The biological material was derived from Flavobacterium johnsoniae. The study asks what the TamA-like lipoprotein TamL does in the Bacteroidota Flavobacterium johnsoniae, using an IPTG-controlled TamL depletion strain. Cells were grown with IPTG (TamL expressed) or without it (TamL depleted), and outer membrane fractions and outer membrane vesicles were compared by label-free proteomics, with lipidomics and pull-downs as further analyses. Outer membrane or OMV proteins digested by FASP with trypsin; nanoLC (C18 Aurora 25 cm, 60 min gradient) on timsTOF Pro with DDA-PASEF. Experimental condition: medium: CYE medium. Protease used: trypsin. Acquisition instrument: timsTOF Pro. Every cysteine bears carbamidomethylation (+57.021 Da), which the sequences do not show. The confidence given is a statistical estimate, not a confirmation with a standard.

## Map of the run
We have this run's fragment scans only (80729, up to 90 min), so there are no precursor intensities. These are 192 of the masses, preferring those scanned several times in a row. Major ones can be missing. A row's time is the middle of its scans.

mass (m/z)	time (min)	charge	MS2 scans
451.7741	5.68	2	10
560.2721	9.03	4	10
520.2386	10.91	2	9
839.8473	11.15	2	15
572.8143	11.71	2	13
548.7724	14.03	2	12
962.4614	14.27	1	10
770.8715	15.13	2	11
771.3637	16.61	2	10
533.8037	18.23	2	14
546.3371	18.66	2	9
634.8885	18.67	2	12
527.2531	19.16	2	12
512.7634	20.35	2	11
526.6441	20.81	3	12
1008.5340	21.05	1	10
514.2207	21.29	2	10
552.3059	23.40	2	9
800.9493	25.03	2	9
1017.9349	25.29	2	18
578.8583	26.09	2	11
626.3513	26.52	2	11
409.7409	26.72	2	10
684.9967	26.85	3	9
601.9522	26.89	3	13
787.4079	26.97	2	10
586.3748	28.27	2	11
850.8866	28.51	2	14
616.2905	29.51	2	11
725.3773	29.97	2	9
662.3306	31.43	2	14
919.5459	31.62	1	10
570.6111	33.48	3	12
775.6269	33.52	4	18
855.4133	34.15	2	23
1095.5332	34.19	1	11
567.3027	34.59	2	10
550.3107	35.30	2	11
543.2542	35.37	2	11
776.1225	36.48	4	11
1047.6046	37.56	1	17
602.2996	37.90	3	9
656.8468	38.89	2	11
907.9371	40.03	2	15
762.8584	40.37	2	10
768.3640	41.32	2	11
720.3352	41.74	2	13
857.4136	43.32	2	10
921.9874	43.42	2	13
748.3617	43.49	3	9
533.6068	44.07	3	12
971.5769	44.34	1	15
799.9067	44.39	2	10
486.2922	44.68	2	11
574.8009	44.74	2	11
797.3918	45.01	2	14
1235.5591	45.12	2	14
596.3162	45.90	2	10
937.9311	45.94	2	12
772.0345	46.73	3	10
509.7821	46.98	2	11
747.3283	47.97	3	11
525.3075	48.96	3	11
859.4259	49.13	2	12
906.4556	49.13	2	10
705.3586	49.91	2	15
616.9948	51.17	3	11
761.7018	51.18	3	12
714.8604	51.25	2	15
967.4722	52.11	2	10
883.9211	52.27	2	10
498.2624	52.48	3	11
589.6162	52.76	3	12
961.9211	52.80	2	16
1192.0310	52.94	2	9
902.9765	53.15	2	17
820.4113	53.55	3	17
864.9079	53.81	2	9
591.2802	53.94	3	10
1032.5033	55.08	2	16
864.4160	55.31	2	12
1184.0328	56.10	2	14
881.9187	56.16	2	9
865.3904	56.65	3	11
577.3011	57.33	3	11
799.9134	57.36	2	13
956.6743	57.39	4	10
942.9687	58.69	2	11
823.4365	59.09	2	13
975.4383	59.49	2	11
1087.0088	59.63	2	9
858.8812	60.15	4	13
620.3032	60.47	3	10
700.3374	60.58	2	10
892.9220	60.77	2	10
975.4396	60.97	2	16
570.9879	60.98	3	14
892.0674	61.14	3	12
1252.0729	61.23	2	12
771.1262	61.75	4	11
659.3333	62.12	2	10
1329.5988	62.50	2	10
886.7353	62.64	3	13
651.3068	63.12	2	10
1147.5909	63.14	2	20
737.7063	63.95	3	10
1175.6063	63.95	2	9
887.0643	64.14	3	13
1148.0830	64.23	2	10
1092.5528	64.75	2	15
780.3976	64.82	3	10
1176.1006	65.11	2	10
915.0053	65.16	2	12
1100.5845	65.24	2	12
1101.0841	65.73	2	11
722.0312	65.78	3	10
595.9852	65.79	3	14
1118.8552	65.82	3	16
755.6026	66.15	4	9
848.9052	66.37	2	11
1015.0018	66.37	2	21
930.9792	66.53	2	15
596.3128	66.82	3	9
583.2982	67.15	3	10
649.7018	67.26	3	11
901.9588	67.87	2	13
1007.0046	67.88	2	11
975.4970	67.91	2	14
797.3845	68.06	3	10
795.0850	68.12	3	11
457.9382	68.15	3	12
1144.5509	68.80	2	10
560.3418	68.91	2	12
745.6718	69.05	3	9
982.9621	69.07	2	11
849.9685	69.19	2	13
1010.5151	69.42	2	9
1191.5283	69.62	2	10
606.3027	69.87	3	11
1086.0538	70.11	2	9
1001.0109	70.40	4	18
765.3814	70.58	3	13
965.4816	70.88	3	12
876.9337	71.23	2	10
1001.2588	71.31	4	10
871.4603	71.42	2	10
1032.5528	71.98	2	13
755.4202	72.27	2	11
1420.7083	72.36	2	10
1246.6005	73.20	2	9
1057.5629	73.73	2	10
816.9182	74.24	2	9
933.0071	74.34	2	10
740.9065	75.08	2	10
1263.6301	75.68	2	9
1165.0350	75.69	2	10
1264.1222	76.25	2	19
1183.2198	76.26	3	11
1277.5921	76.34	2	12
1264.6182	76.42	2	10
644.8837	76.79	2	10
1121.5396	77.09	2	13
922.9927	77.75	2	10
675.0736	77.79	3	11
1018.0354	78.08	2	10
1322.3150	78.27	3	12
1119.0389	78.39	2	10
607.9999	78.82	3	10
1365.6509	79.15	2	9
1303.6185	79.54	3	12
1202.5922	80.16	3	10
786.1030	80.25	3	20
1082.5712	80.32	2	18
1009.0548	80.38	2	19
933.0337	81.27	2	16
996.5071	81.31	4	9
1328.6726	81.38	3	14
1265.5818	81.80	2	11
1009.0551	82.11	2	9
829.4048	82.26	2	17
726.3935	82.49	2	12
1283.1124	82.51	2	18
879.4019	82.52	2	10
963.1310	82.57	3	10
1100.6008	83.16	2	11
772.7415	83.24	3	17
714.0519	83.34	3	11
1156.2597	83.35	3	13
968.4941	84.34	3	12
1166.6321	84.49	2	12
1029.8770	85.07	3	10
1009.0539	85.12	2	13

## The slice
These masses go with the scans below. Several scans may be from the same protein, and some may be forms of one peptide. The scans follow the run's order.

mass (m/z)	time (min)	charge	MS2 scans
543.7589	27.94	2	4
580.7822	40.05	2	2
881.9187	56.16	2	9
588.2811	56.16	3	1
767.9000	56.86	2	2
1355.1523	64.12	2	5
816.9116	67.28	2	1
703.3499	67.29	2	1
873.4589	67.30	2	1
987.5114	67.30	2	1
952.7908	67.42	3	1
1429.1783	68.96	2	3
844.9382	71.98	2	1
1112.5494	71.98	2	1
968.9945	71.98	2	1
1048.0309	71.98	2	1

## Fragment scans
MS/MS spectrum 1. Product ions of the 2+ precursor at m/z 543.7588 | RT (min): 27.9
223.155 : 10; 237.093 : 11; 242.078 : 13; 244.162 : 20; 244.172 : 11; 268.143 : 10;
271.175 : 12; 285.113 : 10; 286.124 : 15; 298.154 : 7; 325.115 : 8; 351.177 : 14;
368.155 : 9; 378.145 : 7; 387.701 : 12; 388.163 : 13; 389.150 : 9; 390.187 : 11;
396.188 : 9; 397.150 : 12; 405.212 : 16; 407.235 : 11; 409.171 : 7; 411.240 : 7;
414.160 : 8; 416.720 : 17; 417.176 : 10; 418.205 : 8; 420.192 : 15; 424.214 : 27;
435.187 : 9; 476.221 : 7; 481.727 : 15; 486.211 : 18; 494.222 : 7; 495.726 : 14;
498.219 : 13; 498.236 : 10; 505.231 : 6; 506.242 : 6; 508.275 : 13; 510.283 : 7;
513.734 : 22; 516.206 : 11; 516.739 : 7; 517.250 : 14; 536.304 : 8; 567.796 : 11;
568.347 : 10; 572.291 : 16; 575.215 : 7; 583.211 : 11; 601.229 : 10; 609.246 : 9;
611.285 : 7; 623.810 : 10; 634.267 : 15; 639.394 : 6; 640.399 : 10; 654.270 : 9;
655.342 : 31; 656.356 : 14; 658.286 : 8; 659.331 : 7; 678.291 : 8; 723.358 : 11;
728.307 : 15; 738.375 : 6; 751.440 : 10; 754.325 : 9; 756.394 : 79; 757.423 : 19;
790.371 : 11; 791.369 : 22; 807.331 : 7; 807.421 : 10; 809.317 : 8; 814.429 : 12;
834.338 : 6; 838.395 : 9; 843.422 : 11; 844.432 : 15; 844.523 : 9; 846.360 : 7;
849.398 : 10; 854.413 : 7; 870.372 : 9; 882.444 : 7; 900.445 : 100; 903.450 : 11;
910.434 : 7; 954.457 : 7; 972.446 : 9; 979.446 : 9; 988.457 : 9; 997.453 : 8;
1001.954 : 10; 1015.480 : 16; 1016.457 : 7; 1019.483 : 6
Putative peptide: ADGSTFTYPK, probability 0.99
Source protein: Hypothetical lipoprotein (Fjoh_5006, A5F9W8)
Fragment matches: 900.445 = y8 | 756.394 = y6 | 655.342 = y5 | 244.162 = y2 | 1015.480 = y9 | 508.275 = y4 | 843.422 = y7 | 407.235 = y3 | 997.453 = y9-H2O | 414.160 = b5-H2O | 882.444 = y8-H2O | 738.375 = y6-H2O

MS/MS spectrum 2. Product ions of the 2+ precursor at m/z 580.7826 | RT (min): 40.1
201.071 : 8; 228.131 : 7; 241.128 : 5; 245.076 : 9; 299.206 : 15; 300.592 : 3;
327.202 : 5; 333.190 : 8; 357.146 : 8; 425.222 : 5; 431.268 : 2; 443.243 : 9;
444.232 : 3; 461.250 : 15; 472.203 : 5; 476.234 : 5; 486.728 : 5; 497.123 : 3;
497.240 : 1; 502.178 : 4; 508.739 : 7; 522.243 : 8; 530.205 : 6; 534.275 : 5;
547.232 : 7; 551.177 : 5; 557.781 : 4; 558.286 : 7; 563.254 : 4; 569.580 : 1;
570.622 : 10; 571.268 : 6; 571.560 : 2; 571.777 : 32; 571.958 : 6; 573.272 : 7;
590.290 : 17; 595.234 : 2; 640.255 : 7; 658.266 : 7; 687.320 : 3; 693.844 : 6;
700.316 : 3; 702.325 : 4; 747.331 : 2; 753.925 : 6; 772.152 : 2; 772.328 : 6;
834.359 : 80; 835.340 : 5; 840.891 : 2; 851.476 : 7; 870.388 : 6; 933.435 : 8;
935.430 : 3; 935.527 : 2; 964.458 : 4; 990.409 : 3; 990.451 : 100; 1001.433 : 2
Putative peptide: GIGVDEEQWK, probability 0.99
Source protein: Hypothetical lipoprotein (Fjoh_5006, A5F9W8)
Fragment matches: 990.451 = y8 | 834.359 = y6 | 571.777 = precursor-H2O 2+ | 590.290 = y4 | 299.206 = a4 | 461.250 = y3 | 245.076 = int(DE) | 933.435 = y7 | 333.190 = y2 | 228.131 = b3 | 573.272 = y4-NH3 | 571.268 = b6 | 486.728 = y8-H2O 2+ | 327.202 = b4 | 502.178 = int(DEEQ) | 700.316 = b7

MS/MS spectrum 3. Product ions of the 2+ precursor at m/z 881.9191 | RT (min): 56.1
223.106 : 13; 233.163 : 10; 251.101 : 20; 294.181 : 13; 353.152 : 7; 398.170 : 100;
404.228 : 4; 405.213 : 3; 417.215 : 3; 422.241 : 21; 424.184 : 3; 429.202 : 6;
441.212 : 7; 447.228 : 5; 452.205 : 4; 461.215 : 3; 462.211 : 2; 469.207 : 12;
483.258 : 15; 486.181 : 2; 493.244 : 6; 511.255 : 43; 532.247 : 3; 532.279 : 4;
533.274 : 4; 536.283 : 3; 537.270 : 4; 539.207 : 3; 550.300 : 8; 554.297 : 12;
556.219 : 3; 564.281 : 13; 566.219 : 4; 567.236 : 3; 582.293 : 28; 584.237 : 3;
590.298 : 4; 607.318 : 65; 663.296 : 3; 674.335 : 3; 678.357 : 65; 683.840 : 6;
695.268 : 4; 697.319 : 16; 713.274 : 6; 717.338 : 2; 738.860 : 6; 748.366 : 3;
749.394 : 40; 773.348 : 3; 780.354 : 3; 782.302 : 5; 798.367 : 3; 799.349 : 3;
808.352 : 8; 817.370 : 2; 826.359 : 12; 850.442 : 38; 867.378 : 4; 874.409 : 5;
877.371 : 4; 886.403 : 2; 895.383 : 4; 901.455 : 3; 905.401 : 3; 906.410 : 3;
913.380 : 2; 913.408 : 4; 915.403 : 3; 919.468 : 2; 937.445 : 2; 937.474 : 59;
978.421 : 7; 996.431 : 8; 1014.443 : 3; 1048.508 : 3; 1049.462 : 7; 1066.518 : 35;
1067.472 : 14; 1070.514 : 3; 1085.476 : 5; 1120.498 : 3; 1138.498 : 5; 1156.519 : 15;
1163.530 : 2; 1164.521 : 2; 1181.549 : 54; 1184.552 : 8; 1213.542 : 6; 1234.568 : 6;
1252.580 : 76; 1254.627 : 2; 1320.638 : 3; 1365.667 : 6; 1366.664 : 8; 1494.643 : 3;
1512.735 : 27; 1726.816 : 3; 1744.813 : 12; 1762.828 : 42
Putative peptide: SYFIADESTAAGQQFK, probability 0.99
Source protein: Hypothetical lipoprotein (Fjoh_5006, A5F9W8)
Fragment matches: 398.170 = b3 | 1252.580 = y12 | 607.318 = y5 | 678.357 = y6 | 937.474 = y9 | 1181.549 = y11 | 511.255 = b4 | 1762.828 = precursor | 749.394 = y7 | 850.442 = y8 | 1066.518 = y10 | 582.293 = b5 | 1512.735 = y14 | 422.241 = y3 | 251.101 = b2 | 697.319 = b6 | 483.258 = a4 | 1156.519 = b11 | 1067.472 = b10-H2O | 564.281 = b5-H2O | 223.106 = a2 | 294.181 = y2 | 826.359 = b7 | 554.297 = a5 | 808.352 = b7-H2O | 1366.664 = y13 iso1 | 996.431 = b9-H2O | 550.300 = y4 | 493.244 = b4-H2O | 1234.568 = y12-H2O | 429.202 = int(IADE) | 1365.667 = y13 | 1213.542 = b12 | 1138.498 = b11-H2O | 1085.476 = b10 | 895.383 = b8-H2O | 404.228 = y3-H2O | 590.298 = y5-NH3 | 533.274 = y4-NH3 | 1048.508 = y10-H2O | 1014.443 = b9 | 417.215 = y8-NH3 2+ | 798.367 = a7 | 674.335 = y13-H2O 2+ | 405.213 = y3-NH3 | 461.215 = int(GQQF) | 1164.521 = y11-NH3 | 919.468 = y9-H2O | 1163.530 = y11-H2O

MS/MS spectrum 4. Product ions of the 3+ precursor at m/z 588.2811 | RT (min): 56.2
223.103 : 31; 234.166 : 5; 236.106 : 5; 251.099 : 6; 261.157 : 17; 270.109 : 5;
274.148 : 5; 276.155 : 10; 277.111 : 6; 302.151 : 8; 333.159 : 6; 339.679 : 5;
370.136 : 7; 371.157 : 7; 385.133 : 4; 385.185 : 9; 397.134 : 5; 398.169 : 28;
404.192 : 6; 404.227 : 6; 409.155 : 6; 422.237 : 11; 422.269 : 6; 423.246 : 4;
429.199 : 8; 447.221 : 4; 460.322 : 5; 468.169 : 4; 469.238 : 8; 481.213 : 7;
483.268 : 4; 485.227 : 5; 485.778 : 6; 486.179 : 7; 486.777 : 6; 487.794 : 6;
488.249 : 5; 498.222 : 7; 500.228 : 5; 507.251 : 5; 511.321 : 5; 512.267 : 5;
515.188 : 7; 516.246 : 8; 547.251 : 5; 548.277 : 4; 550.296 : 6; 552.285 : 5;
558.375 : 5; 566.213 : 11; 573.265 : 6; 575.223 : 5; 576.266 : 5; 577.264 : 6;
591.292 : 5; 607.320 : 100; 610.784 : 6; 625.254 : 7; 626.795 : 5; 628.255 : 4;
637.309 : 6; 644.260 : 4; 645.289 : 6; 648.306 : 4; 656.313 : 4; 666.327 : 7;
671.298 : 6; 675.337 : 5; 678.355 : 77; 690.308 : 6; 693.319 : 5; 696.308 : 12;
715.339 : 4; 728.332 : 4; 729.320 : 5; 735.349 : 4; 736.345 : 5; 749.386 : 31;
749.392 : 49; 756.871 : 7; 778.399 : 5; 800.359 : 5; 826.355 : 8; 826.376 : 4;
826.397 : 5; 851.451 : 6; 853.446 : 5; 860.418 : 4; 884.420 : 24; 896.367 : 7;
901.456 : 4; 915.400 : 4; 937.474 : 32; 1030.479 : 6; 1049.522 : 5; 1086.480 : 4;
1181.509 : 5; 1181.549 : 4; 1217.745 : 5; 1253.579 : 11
Same neutral mass as scan 3, at another charge and at about the same time. The peaks in common include that scan's b7, y3, y4, y5, y6, y7, y9 and y11.
Putative peptide: SYFIADESTAAGQQFK, probability 0.99
Source protein: Hypothetical lipoprotein (Fjoh_5006, A5F9W8)
Fragment matches: 607.320 = y5 | 678.355 = y6 | 749.392 = y7 | 937.474 = y9 | 223.103 = a2 | 398.169 = b3 | 261.157 = int(FI) | 422.237 = y3 | 385.185 = int(AGQQ) | 469.238 = y9 2+ | 826.355 = b7 | 429.199 = int(IADE) | 756.871 = y14 2+ | 404.227 = y3-H2O | 550.296 = y4 | 251.099 = b2 | 404.192 = int(QQF) | 339.679 = y6 2+ | 626.795 = y12 2+ | 1181.549 = y11 | 447.221 = int(FIAD)

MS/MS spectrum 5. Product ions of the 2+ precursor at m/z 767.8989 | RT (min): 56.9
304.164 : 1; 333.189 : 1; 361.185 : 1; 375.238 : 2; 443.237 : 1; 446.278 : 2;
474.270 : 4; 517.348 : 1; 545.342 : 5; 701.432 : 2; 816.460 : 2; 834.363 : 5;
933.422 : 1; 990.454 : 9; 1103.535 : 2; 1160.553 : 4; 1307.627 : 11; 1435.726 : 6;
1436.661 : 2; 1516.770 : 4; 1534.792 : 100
Against scan 2, this peptide measures about 374.23 Da heavier. The peaks in common include scan 2's y2, y6, y7 and y8. Moved by the same mass: that scan's b4 to 701.432 (b7 here).
Putative peptide: VKFGIGVDEEQWK, probability 0.99
Source protein: Hypothetical lipoprotein (Fjoh_5006, A5F9W8)
Fragment matches: 1534.792 = precursor | 1307.627 = y11 | 990.454 = y8 | 1435.726 = y12 | 545.342 = b5 | 834.363 = y6 | 1160.553 = y10 | 375.238 = b3 | 701.432 = b7 | 446.278 = int(KFGI) | 816.460 = b8 | 1103.535 = y9 | 933.422 = y7 | 333.189 = y2 | 517.348 = a5 | 443.237 = y3-H2O

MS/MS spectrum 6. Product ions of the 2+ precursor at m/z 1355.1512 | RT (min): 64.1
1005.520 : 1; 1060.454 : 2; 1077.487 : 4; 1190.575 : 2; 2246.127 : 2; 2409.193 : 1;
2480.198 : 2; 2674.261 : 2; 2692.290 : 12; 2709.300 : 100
Putative peptide: DNAYGTNDLILNTQGNTTSNNEVLK, probability 0.90
Source protein: Hypothetical lipoprotein (Fjoh_5006, A5F9W8)
Fragment matches: 2709.300 = precursor | 1077.487 = b10 | 2246.127 = y21 | 1060.454 = b10-NH3 | 1190.575 = b11 | 2409.193 = y22 | 1005.520 = y9

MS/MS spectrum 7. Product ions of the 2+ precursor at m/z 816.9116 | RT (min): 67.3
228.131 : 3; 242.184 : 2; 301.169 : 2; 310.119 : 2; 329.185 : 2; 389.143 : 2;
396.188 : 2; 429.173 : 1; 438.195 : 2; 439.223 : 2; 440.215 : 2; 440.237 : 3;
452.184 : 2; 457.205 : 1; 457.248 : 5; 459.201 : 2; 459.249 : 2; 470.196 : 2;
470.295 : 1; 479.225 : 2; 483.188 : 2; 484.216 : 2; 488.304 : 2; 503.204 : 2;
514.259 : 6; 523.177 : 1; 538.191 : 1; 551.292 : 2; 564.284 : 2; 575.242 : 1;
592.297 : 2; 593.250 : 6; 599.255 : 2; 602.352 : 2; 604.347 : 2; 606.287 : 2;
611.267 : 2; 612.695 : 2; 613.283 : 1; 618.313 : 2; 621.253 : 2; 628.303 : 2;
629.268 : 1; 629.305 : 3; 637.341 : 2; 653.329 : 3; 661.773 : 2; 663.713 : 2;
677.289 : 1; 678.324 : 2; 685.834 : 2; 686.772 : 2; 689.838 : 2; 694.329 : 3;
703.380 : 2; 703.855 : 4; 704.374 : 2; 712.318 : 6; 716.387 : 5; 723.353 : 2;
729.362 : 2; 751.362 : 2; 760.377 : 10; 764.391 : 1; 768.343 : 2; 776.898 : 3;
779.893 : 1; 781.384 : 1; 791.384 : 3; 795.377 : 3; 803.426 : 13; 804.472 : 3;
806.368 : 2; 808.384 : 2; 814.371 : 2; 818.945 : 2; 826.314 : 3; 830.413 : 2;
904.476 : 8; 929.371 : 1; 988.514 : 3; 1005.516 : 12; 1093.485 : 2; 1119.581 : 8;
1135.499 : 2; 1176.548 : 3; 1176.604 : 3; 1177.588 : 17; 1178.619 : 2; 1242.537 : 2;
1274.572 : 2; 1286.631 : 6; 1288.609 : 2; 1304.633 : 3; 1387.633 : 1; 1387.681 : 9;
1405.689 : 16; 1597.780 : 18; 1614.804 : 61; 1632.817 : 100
Putative peptide: LNTQGNTTSNNEVLK, probability 0.99
Source protein: Hypothetical lipoprotein (Fjoh_5006, A5F9W8)
Fragment matches: 1632.817 = precursor | 1405.689 = y13 | 803.426 = y7 | 1005.516 = y9 | 760.377 = y14 2+ | 1387.681 = y13-H2O | 1119.581 = y10 | 904.476 = y8 | 1286.631 = y12-H2O | 712.318 = b7-NH3 | 514.259 = b5 | 716.387 = y6 | 457.248 = b4 | 1304.633 = y12 | 988.514 = y9-NH3 | 228.131 = b2 | 1176.604 = y11 | 440.215 = b4-NH3 | 602.352 = y5 | 611.267 = b6-NH3 | 830.413 = b8 | 751.362 = y14-H2O 2+ | 329.185 = b3 | 1274.572 = b12 | 439.223 = b4-H2O | 628.303 = b6 | 808.384 = precursor-NH3 2+ | 488.304 = y4 | 729.362 = b7 | 457.205 = int(NNEV) | 470.295 = y4-H2O

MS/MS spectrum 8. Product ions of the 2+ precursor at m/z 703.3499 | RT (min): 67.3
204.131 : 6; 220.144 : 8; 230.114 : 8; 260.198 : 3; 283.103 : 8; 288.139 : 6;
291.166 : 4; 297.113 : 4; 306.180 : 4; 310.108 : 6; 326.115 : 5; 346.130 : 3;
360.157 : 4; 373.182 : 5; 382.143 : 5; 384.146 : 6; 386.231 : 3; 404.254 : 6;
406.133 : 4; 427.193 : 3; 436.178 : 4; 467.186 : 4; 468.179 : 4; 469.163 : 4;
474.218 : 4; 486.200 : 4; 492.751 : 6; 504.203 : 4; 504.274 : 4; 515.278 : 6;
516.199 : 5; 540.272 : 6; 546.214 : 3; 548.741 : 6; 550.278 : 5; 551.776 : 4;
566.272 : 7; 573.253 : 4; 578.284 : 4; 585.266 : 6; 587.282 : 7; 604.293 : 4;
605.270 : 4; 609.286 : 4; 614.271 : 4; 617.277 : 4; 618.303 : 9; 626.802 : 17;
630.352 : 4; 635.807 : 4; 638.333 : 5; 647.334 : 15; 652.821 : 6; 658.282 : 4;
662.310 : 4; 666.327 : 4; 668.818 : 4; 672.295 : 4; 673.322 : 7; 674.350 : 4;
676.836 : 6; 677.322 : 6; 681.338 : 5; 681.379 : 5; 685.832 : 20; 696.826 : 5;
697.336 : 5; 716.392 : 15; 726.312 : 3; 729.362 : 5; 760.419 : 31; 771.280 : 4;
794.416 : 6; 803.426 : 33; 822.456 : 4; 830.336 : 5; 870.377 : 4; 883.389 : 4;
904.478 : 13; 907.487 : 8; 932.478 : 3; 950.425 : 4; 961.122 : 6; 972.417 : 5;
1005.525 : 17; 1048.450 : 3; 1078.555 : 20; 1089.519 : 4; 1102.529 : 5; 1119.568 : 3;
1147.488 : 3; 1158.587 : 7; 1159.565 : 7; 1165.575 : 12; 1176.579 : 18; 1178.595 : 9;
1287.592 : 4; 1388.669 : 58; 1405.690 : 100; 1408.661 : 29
Relative to scan 7, the neutral mass is about 227.12 Da lighter. The peaks in common include scan 7's y6, y7, y8, y9, y10 and y11.
Putative peptide: TQGNTTSNNEVLK, probability 0.99
Source protein: Hypothetical lipoprotein (Fjoh_5006, A5F9W8)
Fragment matches: 1405.690 = precursor | 803.426 = y7 | 1176.579 = y11 | 1005.525 = y9 | 716.392 = y6 | 904.478 = y8 | 230.114 = b2 | 1158.587 = y11-H2O | 1159.565 = y11-NH3 | 585.266 = b6-H2O | 551.776 = y10-NH3 2+ | 672.295 = b7-H2O | 260.198 = y2 | 1119.568 = y10

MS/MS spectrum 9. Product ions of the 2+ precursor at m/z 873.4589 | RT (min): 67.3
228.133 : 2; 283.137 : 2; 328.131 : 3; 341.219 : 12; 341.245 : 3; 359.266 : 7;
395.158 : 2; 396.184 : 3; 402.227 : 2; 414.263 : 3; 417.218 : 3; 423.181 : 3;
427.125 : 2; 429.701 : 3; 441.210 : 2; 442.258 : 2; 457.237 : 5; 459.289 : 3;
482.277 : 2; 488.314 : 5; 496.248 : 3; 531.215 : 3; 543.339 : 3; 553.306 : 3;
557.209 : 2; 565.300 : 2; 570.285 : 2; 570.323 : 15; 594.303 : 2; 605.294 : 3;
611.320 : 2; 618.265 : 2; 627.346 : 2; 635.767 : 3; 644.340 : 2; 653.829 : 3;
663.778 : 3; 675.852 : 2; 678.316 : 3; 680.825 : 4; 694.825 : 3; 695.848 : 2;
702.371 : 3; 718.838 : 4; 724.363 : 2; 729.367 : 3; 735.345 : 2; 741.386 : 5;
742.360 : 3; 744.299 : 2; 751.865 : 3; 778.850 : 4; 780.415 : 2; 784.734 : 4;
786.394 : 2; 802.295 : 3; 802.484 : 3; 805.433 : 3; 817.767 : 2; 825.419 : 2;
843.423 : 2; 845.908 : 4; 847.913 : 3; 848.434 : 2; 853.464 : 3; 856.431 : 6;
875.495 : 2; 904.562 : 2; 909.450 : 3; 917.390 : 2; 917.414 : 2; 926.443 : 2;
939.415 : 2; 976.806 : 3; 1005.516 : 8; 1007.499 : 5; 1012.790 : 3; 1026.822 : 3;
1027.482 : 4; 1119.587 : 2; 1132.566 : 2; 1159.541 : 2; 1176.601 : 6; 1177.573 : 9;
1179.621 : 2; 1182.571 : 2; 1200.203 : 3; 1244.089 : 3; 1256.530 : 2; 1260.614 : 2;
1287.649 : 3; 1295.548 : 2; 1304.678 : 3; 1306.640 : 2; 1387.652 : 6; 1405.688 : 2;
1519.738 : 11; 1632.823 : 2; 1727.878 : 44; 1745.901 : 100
Relative to scan 7, this peptide measures about 113.09 Da heavier. Shared peaks include that scan's y4, y9, y11 and y13. Moved by the same mass: that scan's b2 to 341.219 (b3 here), b5 to 627.346 (b6 here), b6 to 741.386 (b7 here), b12 to 1387.652 (b13 here).
Putative peptide: ILNTQGNTTSNNEVLK, probability 0.99
Source protein: Hypothetical lipoprotein (Fjoh_5006, A5F9W8)
Fragment matches: 1745.901 = precursor | 570.323 = b5 | 341.219 = b3 | 1519.738 = y14 | 1005.516 = y9 | 359.266 = y3 | 1176.601 = y11 | 1387.652 = b13 | 488.314 = y4 | 741.386 = b7 | 751.865 = y14-NH3 2+ | 553.306 = b5-NH3 | 694.825 = y13-NH3 2+ | 724.363 = b7-NH3 | 926.443 = b9-NH3 | 825.419 = b8-NH3 | 627.346 = b6 | 442.258 = b4 | 1405.688 = y13 | 786.394 = y7-NH3 | 1159.541 = y11-NH3 | 1632.823 = y15

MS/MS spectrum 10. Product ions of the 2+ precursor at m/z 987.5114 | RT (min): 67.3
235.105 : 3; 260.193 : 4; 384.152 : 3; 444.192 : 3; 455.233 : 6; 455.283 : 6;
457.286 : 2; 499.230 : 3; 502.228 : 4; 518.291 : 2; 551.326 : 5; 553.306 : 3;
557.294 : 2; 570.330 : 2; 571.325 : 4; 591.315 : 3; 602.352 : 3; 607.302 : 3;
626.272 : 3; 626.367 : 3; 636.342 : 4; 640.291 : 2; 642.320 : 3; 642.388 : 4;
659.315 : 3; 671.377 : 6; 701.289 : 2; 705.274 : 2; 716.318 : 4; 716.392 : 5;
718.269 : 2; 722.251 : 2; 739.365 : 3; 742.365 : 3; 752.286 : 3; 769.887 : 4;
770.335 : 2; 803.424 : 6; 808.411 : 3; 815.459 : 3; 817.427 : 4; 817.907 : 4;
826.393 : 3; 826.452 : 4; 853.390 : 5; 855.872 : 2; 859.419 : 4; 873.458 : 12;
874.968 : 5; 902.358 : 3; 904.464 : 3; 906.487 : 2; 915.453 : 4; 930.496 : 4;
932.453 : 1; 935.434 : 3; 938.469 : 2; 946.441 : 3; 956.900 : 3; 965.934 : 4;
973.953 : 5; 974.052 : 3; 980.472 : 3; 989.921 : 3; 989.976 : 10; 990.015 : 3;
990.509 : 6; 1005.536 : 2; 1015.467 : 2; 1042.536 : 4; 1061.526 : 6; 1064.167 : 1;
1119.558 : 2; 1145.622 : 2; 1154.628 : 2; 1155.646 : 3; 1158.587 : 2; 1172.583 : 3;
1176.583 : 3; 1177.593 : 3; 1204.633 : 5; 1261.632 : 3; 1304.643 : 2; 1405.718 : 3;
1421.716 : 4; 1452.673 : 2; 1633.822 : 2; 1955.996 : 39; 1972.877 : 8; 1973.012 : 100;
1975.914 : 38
Compared with scan 9, the neutral mass is about 228.11 Da heavier. Recurring here: that scan's y9, y11 and y13.
Putative peptide: DLILNTQGNTTSNNEVLK, probability 0.90
Source protein: Hypothetical lipoprotein (Fjoh_5006, A5F9W8)
Fragment matches: 873.458 = y16 2+ | 803.424 = y7 | 455.283 = b4 | 716.392 = y6 | 551.326 = b5-H2O | 260.193 = y2 | 808.411 = y15-NH3 2+ | 1177.593 = y11 iso1 | 1405.718 = y13 | 602.352 = y5 | 904.464 = y8 | 1176.583 = y11 | 1005.536 = y9 | 1119.558 = y10 | 1304.643 = y12 | 1158.587 = y11-H2O

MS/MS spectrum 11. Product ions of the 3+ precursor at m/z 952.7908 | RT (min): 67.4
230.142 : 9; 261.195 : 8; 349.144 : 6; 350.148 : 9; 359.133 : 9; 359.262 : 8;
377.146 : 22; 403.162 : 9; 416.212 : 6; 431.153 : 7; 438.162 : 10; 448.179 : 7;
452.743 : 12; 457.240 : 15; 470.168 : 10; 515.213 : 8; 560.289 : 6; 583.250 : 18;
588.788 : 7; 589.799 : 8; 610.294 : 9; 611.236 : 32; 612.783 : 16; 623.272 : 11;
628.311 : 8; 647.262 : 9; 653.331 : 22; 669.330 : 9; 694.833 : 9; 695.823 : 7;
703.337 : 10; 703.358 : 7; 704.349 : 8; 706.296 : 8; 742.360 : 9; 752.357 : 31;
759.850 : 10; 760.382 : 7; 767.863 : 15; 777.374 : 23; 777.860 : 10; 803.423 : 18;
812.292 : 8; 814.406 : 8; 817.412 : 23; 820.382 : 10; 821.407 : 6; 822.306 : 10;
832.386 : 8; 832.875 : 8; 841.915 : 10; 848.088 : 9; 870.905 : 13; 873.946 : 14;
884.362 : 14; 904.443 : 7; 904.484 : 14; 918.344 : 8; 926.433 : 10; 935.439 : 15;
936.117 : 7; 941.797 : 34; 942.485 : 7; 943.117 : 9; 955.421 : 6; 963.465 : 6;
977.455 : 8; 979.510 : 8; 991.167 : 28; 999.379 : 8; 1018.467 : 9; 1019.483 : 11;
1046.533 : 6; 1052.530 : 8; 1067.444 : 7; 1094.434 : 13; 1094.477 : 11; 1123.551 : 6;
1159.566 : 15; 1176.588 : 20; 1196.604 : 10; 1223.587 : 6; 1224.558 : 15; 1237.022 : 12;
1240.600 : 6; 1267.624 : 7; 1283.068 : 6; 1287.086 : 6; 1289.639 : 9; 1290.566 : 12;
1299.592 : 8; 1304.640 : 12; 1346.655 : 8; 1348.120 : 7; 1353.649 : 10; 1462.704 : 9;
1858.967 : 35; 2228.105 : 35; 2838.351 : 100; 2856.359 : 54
Compared with scan 10, the neutral mass is about 882.34 Da heavier. Shared peaks include that scan's y7, y8, y11 and y12.
Putative peptide: FDNAYGTNDLILNTQGNTTSNNEVLK, probability 0.99
Source protein: Hypothetical lipoprotein (Fjoh_5006, A5F9W8)
Fragment matches: 2856.359 = precursor | 1858.967 = y17 | 2228.105 = y21-H2O | 611.236 = b5 | 377.146 = b3 | 1176.588 = y11 | 583.250 = a5 | 803.423 = y7 | 1159.566 = y11-NH3 | 457.240 = int(LNTQ) | 1224.558 = b11 | 904.484 = y8 | 1094.434 = b10-NH3 | 1304.640 = y12 | 452.743 = y8 2+ | 1196.604 = y22-NH3 2+ | 359.133 = b3-H2O | 694.833 = y13-NH3 2+ | 1346.655 = y25-NH3 2+ | 359.262 = y3 | 588.788 = y11 2+ | 448.179 = b4 | 703.358 = y13 2+ | 431.153 = b4-NH3 | 760.382 = y14 2+ | 349.144 = a3 | 560.289 = y10 2+ | 1240.600 = y23 2+ | 1123.551 = y21 2+

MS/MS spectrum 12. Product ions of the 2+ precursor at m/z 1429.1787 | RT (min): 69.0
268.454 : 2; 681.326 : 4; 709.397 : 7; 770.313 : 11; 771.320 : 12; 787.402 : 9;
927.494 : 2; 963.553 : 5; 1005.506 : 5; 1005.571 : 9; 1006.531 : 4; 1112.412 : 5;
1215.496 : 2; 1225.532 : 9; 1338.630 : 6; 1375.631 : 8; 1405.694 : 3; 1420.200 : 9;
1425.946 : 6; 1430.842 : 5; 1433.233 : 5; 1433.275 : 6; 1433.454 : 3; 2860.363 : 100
Putative peptide: FDN[Deamidated]AYGTNDLILNTQGNTTSNNEVLK, probability 0.30; FDNAYGTN[Deamidated]DLILNTQGNTTSNNEVLK, probability 0.20
These differ only in where the modification sits.
Source protein: Hypothetical lipoprotein (Fjoh_5006, A5F9W8), if the peptide is right
Fragment matches under the best match: 770.313 = b7 | 1420.200 = precursor-H2O 2+ | 1225.532 = b11 | 1338.630 = b12 | 1005.506 = y9 | 1405.694 = y13

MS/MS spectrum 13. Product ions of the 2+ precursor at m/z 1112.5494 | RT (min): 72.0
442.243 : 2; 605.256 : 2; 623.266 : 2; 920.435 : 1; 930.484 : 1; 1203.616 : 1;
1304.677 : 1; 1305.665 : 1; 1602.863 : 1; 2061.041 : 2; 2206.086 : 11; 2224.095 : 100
Putative peptide: EGTFTSPTVTTATPFMIHTGK, probability 0.90
Source protein: Hypothetical lipoprotein (Fjoh_5006, A5F9W8)
Fragment matches: 2224.095 = precursor | 623.266 = b6 | 442.243 = y4 | 605.256 = b6-H2O | 930.484 = y8 | 1203.616 = y11 | 920.435 = b9

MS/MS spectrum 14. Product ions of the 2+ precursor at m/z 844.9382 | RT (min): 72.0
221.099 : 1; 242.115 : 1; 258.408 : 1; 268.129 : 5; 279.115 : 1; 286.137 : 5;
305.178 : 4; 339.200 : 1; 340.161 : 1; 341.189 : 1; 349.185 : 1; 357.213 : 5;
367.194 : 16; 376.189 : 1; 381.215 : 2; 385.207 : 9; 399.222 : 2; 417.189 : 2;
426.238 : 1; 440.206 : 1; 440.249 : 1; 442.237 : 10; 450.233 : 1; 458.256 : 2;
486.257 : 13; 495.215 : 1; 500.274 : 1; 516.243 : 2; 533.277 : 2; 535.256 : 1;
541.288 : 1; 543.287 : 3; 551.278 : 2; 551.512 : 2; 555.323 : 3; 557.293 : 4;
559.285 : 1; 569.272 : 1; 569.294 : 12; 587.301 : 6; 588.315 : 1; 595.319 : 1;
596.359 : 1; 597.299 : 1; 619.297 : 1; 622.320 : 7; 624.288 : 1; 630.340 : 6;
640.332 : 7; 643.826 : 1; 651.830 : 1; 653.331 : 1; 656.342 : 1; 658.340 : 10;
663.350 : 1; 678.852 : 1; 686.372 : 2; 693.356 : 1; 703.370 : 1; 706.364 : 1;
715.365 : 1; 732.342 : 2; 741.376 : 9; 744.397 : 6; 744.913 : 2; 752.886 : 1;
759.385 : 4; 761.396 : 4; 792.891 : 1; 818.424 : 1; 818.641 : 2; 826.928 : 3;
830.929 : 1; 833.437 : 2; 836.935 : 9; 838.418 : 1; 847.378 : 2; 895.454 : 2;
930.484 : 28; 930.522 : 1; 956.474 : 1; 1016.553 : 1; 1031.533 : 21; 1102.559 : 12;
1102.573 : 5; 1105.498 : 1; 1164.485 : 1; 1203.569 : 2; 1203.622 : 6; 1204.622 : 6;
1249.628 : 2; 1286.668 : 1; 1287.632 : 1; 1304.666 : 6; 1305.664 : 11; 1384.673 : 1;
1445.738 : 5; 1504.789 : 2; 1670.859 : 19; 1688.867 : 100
Relative to scan 13, this peptide measures about 535.22 Da lighter. The peaks in common include that scan's y4, y8 and y11. Moved by the same mass: that scan's b9 to 385.207 (b4 here).
Putative peptide: SPTVTTATPFMIHTGK, probability 0.99
Source protein: Hypothetical lipoprotein (Fjoh_5006, A5F9W8)
Fragment matches: 1688.867 = precursor | 930.484 = y8 | 1031.533 = y9 | 367.194 = b4-H2O | 486.257 = b5 | 569.294 = b6-H2O | 442.237 = y4 | 658.340 = b7 | 385.207 = b4 | 741.376 = b8-H2O | 640.332 = b7-H2O | 1304.666 = y12 | 587.301 = b6 | 630.340 = a7 | 1204.622 = y11 iso1 | 1203.622 = y11 | 744.397 = y14-NH3 2+ | 357.213 = a4 | 1102.573 = y10 | 268.129 = b3-H2O | 286.137 = b3 | 759.385 = b8 | 305.178 = y3 | 555.323 = y5 | 1504.789 = y14 | 399.222 = int(PTVT) | 833.437 = y7 | 686.372 = y6 | 752.886 = y14 2+ | 1286.668 = y12-H2O | 1287.632 = y12-NH3 | 279.115 = int(FM) | 693.356 = y13-H2O 2+ | 643.826 = y12-H2O 2+ | 838.418 = b9-H2O | 1384.673 = b13

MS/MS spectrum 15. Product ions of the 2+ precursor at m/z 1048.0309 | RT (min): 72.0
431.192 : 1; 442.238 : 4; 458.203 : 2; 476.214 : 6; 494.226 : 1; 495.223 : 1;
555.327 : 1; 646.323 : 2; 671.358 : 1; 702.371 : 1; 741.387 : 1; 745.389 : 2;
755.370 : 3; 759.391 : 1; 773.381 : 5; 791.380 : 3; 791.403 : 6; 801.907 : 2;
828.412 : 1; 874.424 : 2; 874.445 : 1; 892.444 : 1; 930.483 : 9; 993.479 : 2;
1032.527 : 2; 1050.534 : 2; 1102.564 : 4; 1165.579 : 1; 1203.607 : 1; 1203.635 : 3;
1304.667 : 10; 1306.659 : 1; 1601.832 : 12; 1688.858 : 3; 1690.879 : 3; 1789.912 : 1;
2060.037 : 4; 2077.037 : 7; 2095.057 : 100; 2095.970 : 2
Against scan 13, this peptide measures about 129.04 Da lighter. The peaks in common include that scan's y4, y8 and y11. Moved by the same mass: that scan's b6 to 494.226 (b5 here), b9 to 791.403 (b8 here).
Putative peptide: GTFTSPTVTTATPFMIHTGK, probability 0.99
Source protein: Hypothetical lipoprotein (Fjoh_5006, A5F9W8)
Fragment matches: 2095.057 = precursor | 1601.832 = y15 | 1304.667 = y12 | 930.483 = y8 | 476.214 = b5-H2O | 791.403 = b8 | 773.381 = b8-H2O | 1102.564 = y10 | 442.238 = y4 | 1688.858 = y16 | 993.479 = b10 | 874.424 = b9-H2O | 494.226 = b5 | 892.444 = b9 | 702.371 = y13 2+ | 555.327 = y5 | 1789.912 = y17 | 1203.607 = y11 | 1165.579 = b12

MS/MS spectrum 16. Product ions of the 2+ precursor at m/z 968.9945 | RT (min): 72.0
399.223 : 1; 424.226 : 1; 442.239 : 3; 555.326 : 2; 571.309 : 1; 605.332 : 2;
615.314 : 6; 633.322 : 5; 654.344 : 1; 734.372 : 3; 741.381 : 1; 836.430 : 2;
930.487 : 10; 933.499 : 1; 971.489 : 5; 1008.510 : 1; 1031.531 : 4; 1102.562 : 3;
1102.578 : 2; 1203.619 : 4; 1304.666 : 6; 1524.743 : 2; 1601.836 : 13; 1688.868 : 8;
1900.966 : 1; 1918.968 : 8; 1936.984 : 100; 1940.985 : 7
Against scan 15, this peptide measures about 158.07 Da lighter. Shared peaks include scan 15's y4, y5, y8, y10, y11, y12, y15 and y16. Shifted by that mass: that scan's b8 to 633.322 (b6 here), b9 to 734.372 (b7 here).
Putative peptide: FTSPTVTTATPFMIHTGK, probability 0.99
Source protein: Hypothetical lipoprotein (Fjoh_5006, A5F9W8)
Fragment matches: 1936.984 = precursor | 1601.836 = y15 | 930.487 = y8 | 1688.868 = y16 | 1304.666 = y12 | 615.314 = b6-H2O | 633.322 = b6 | 1031.531 = y9 | 1203.619 = y11 | 442.239 = y4 | 734.372 = b7 | 1102.578 = y10 | 555.326 = y5 | 836.430 = y16-NH3 2+ | 605.332 = a6 | 571.309 = int(PTVTTA) | 424.226 = y4-H2O | 399.223 = int(PTVT)

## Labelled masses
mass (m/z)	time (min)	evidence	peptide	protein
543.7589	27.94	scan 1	ADGSTFTYPK	Hypothetical lipoprotein (A5F9W8)
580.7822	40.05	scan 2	GIGVDEEQWK	Hypothetical lipoprotein (A5F9W8)
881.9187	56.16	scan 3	SYFIADESTAAGQQFK	Hypothetical lipoprotein (A5F9W8)
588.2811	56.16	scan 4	SYFIADESTAAGQQFK	Hypothetical lipoprotein (A5F9W8)
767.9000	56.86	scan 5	VKFGIGVDEEQWK	Hypothetical lipoprotein (A5F9W8)
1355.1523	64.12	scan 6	DNAYGTNDLILNTQGNTTSNNEVLK	Hypothetical lipoprotein (A5F9W8)
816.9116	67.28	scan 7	LNTQGNTTSNNEVLK	Hypothetical lipoprotein (A5F9W8)
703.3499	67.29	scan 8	TQGNTTSNNEVLK	Hypothetical lipoprotein (A5F9W8)
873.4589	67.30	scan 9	ILNTQGNTTSNNEVLK	Hypothetical lipoprotein (A5F9W8)
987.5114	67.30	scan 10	DLILNTQGNTTSNNEVLK	Hypothetical lipoprotein (A5F9W8)
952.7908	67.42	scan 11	FDNAYGTNDLILNTQGNTTSNNEVLK	Hypothetical lipoprotein (A5F9W8)
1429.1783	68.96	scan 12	FDN[Deamidated]AYGTNDLILNTQGNTTSNNEVLK (only a guess)	Hypothetical lipoprotein (A5F9W8), if the peptide is right
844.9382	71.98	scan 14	SPTVTTATPFMIHTGK	Hypothetical lipoprotein (A5F9W8)
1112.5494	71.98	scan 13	EGTFTSPTVTTATPFMIHTGK	Hypothetical lipoprotein (A5F9W8)
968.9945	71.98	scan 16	FTSPTVTTATPFMIHTGK	Hypothetical lipoprotein (A5F9W8)
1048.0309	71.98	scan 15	GTFTSPTVTTATPFMIHTGK	Hypothetical lipoprotein (A5F9W8)

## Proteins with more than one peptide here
- Scans 1, 2, 3, 4, 5, 6, 7, 8, 9, 10, 11, 13, 14, 15 and 16: 14 peptides of Hypothetical lipoprotein (Fjoh_5006, A5F9W8). These scans cover residues 39-64, 80-89, 92-107, 119-131 and 163-183 of its 266 residues. Scan 12 may belong here too.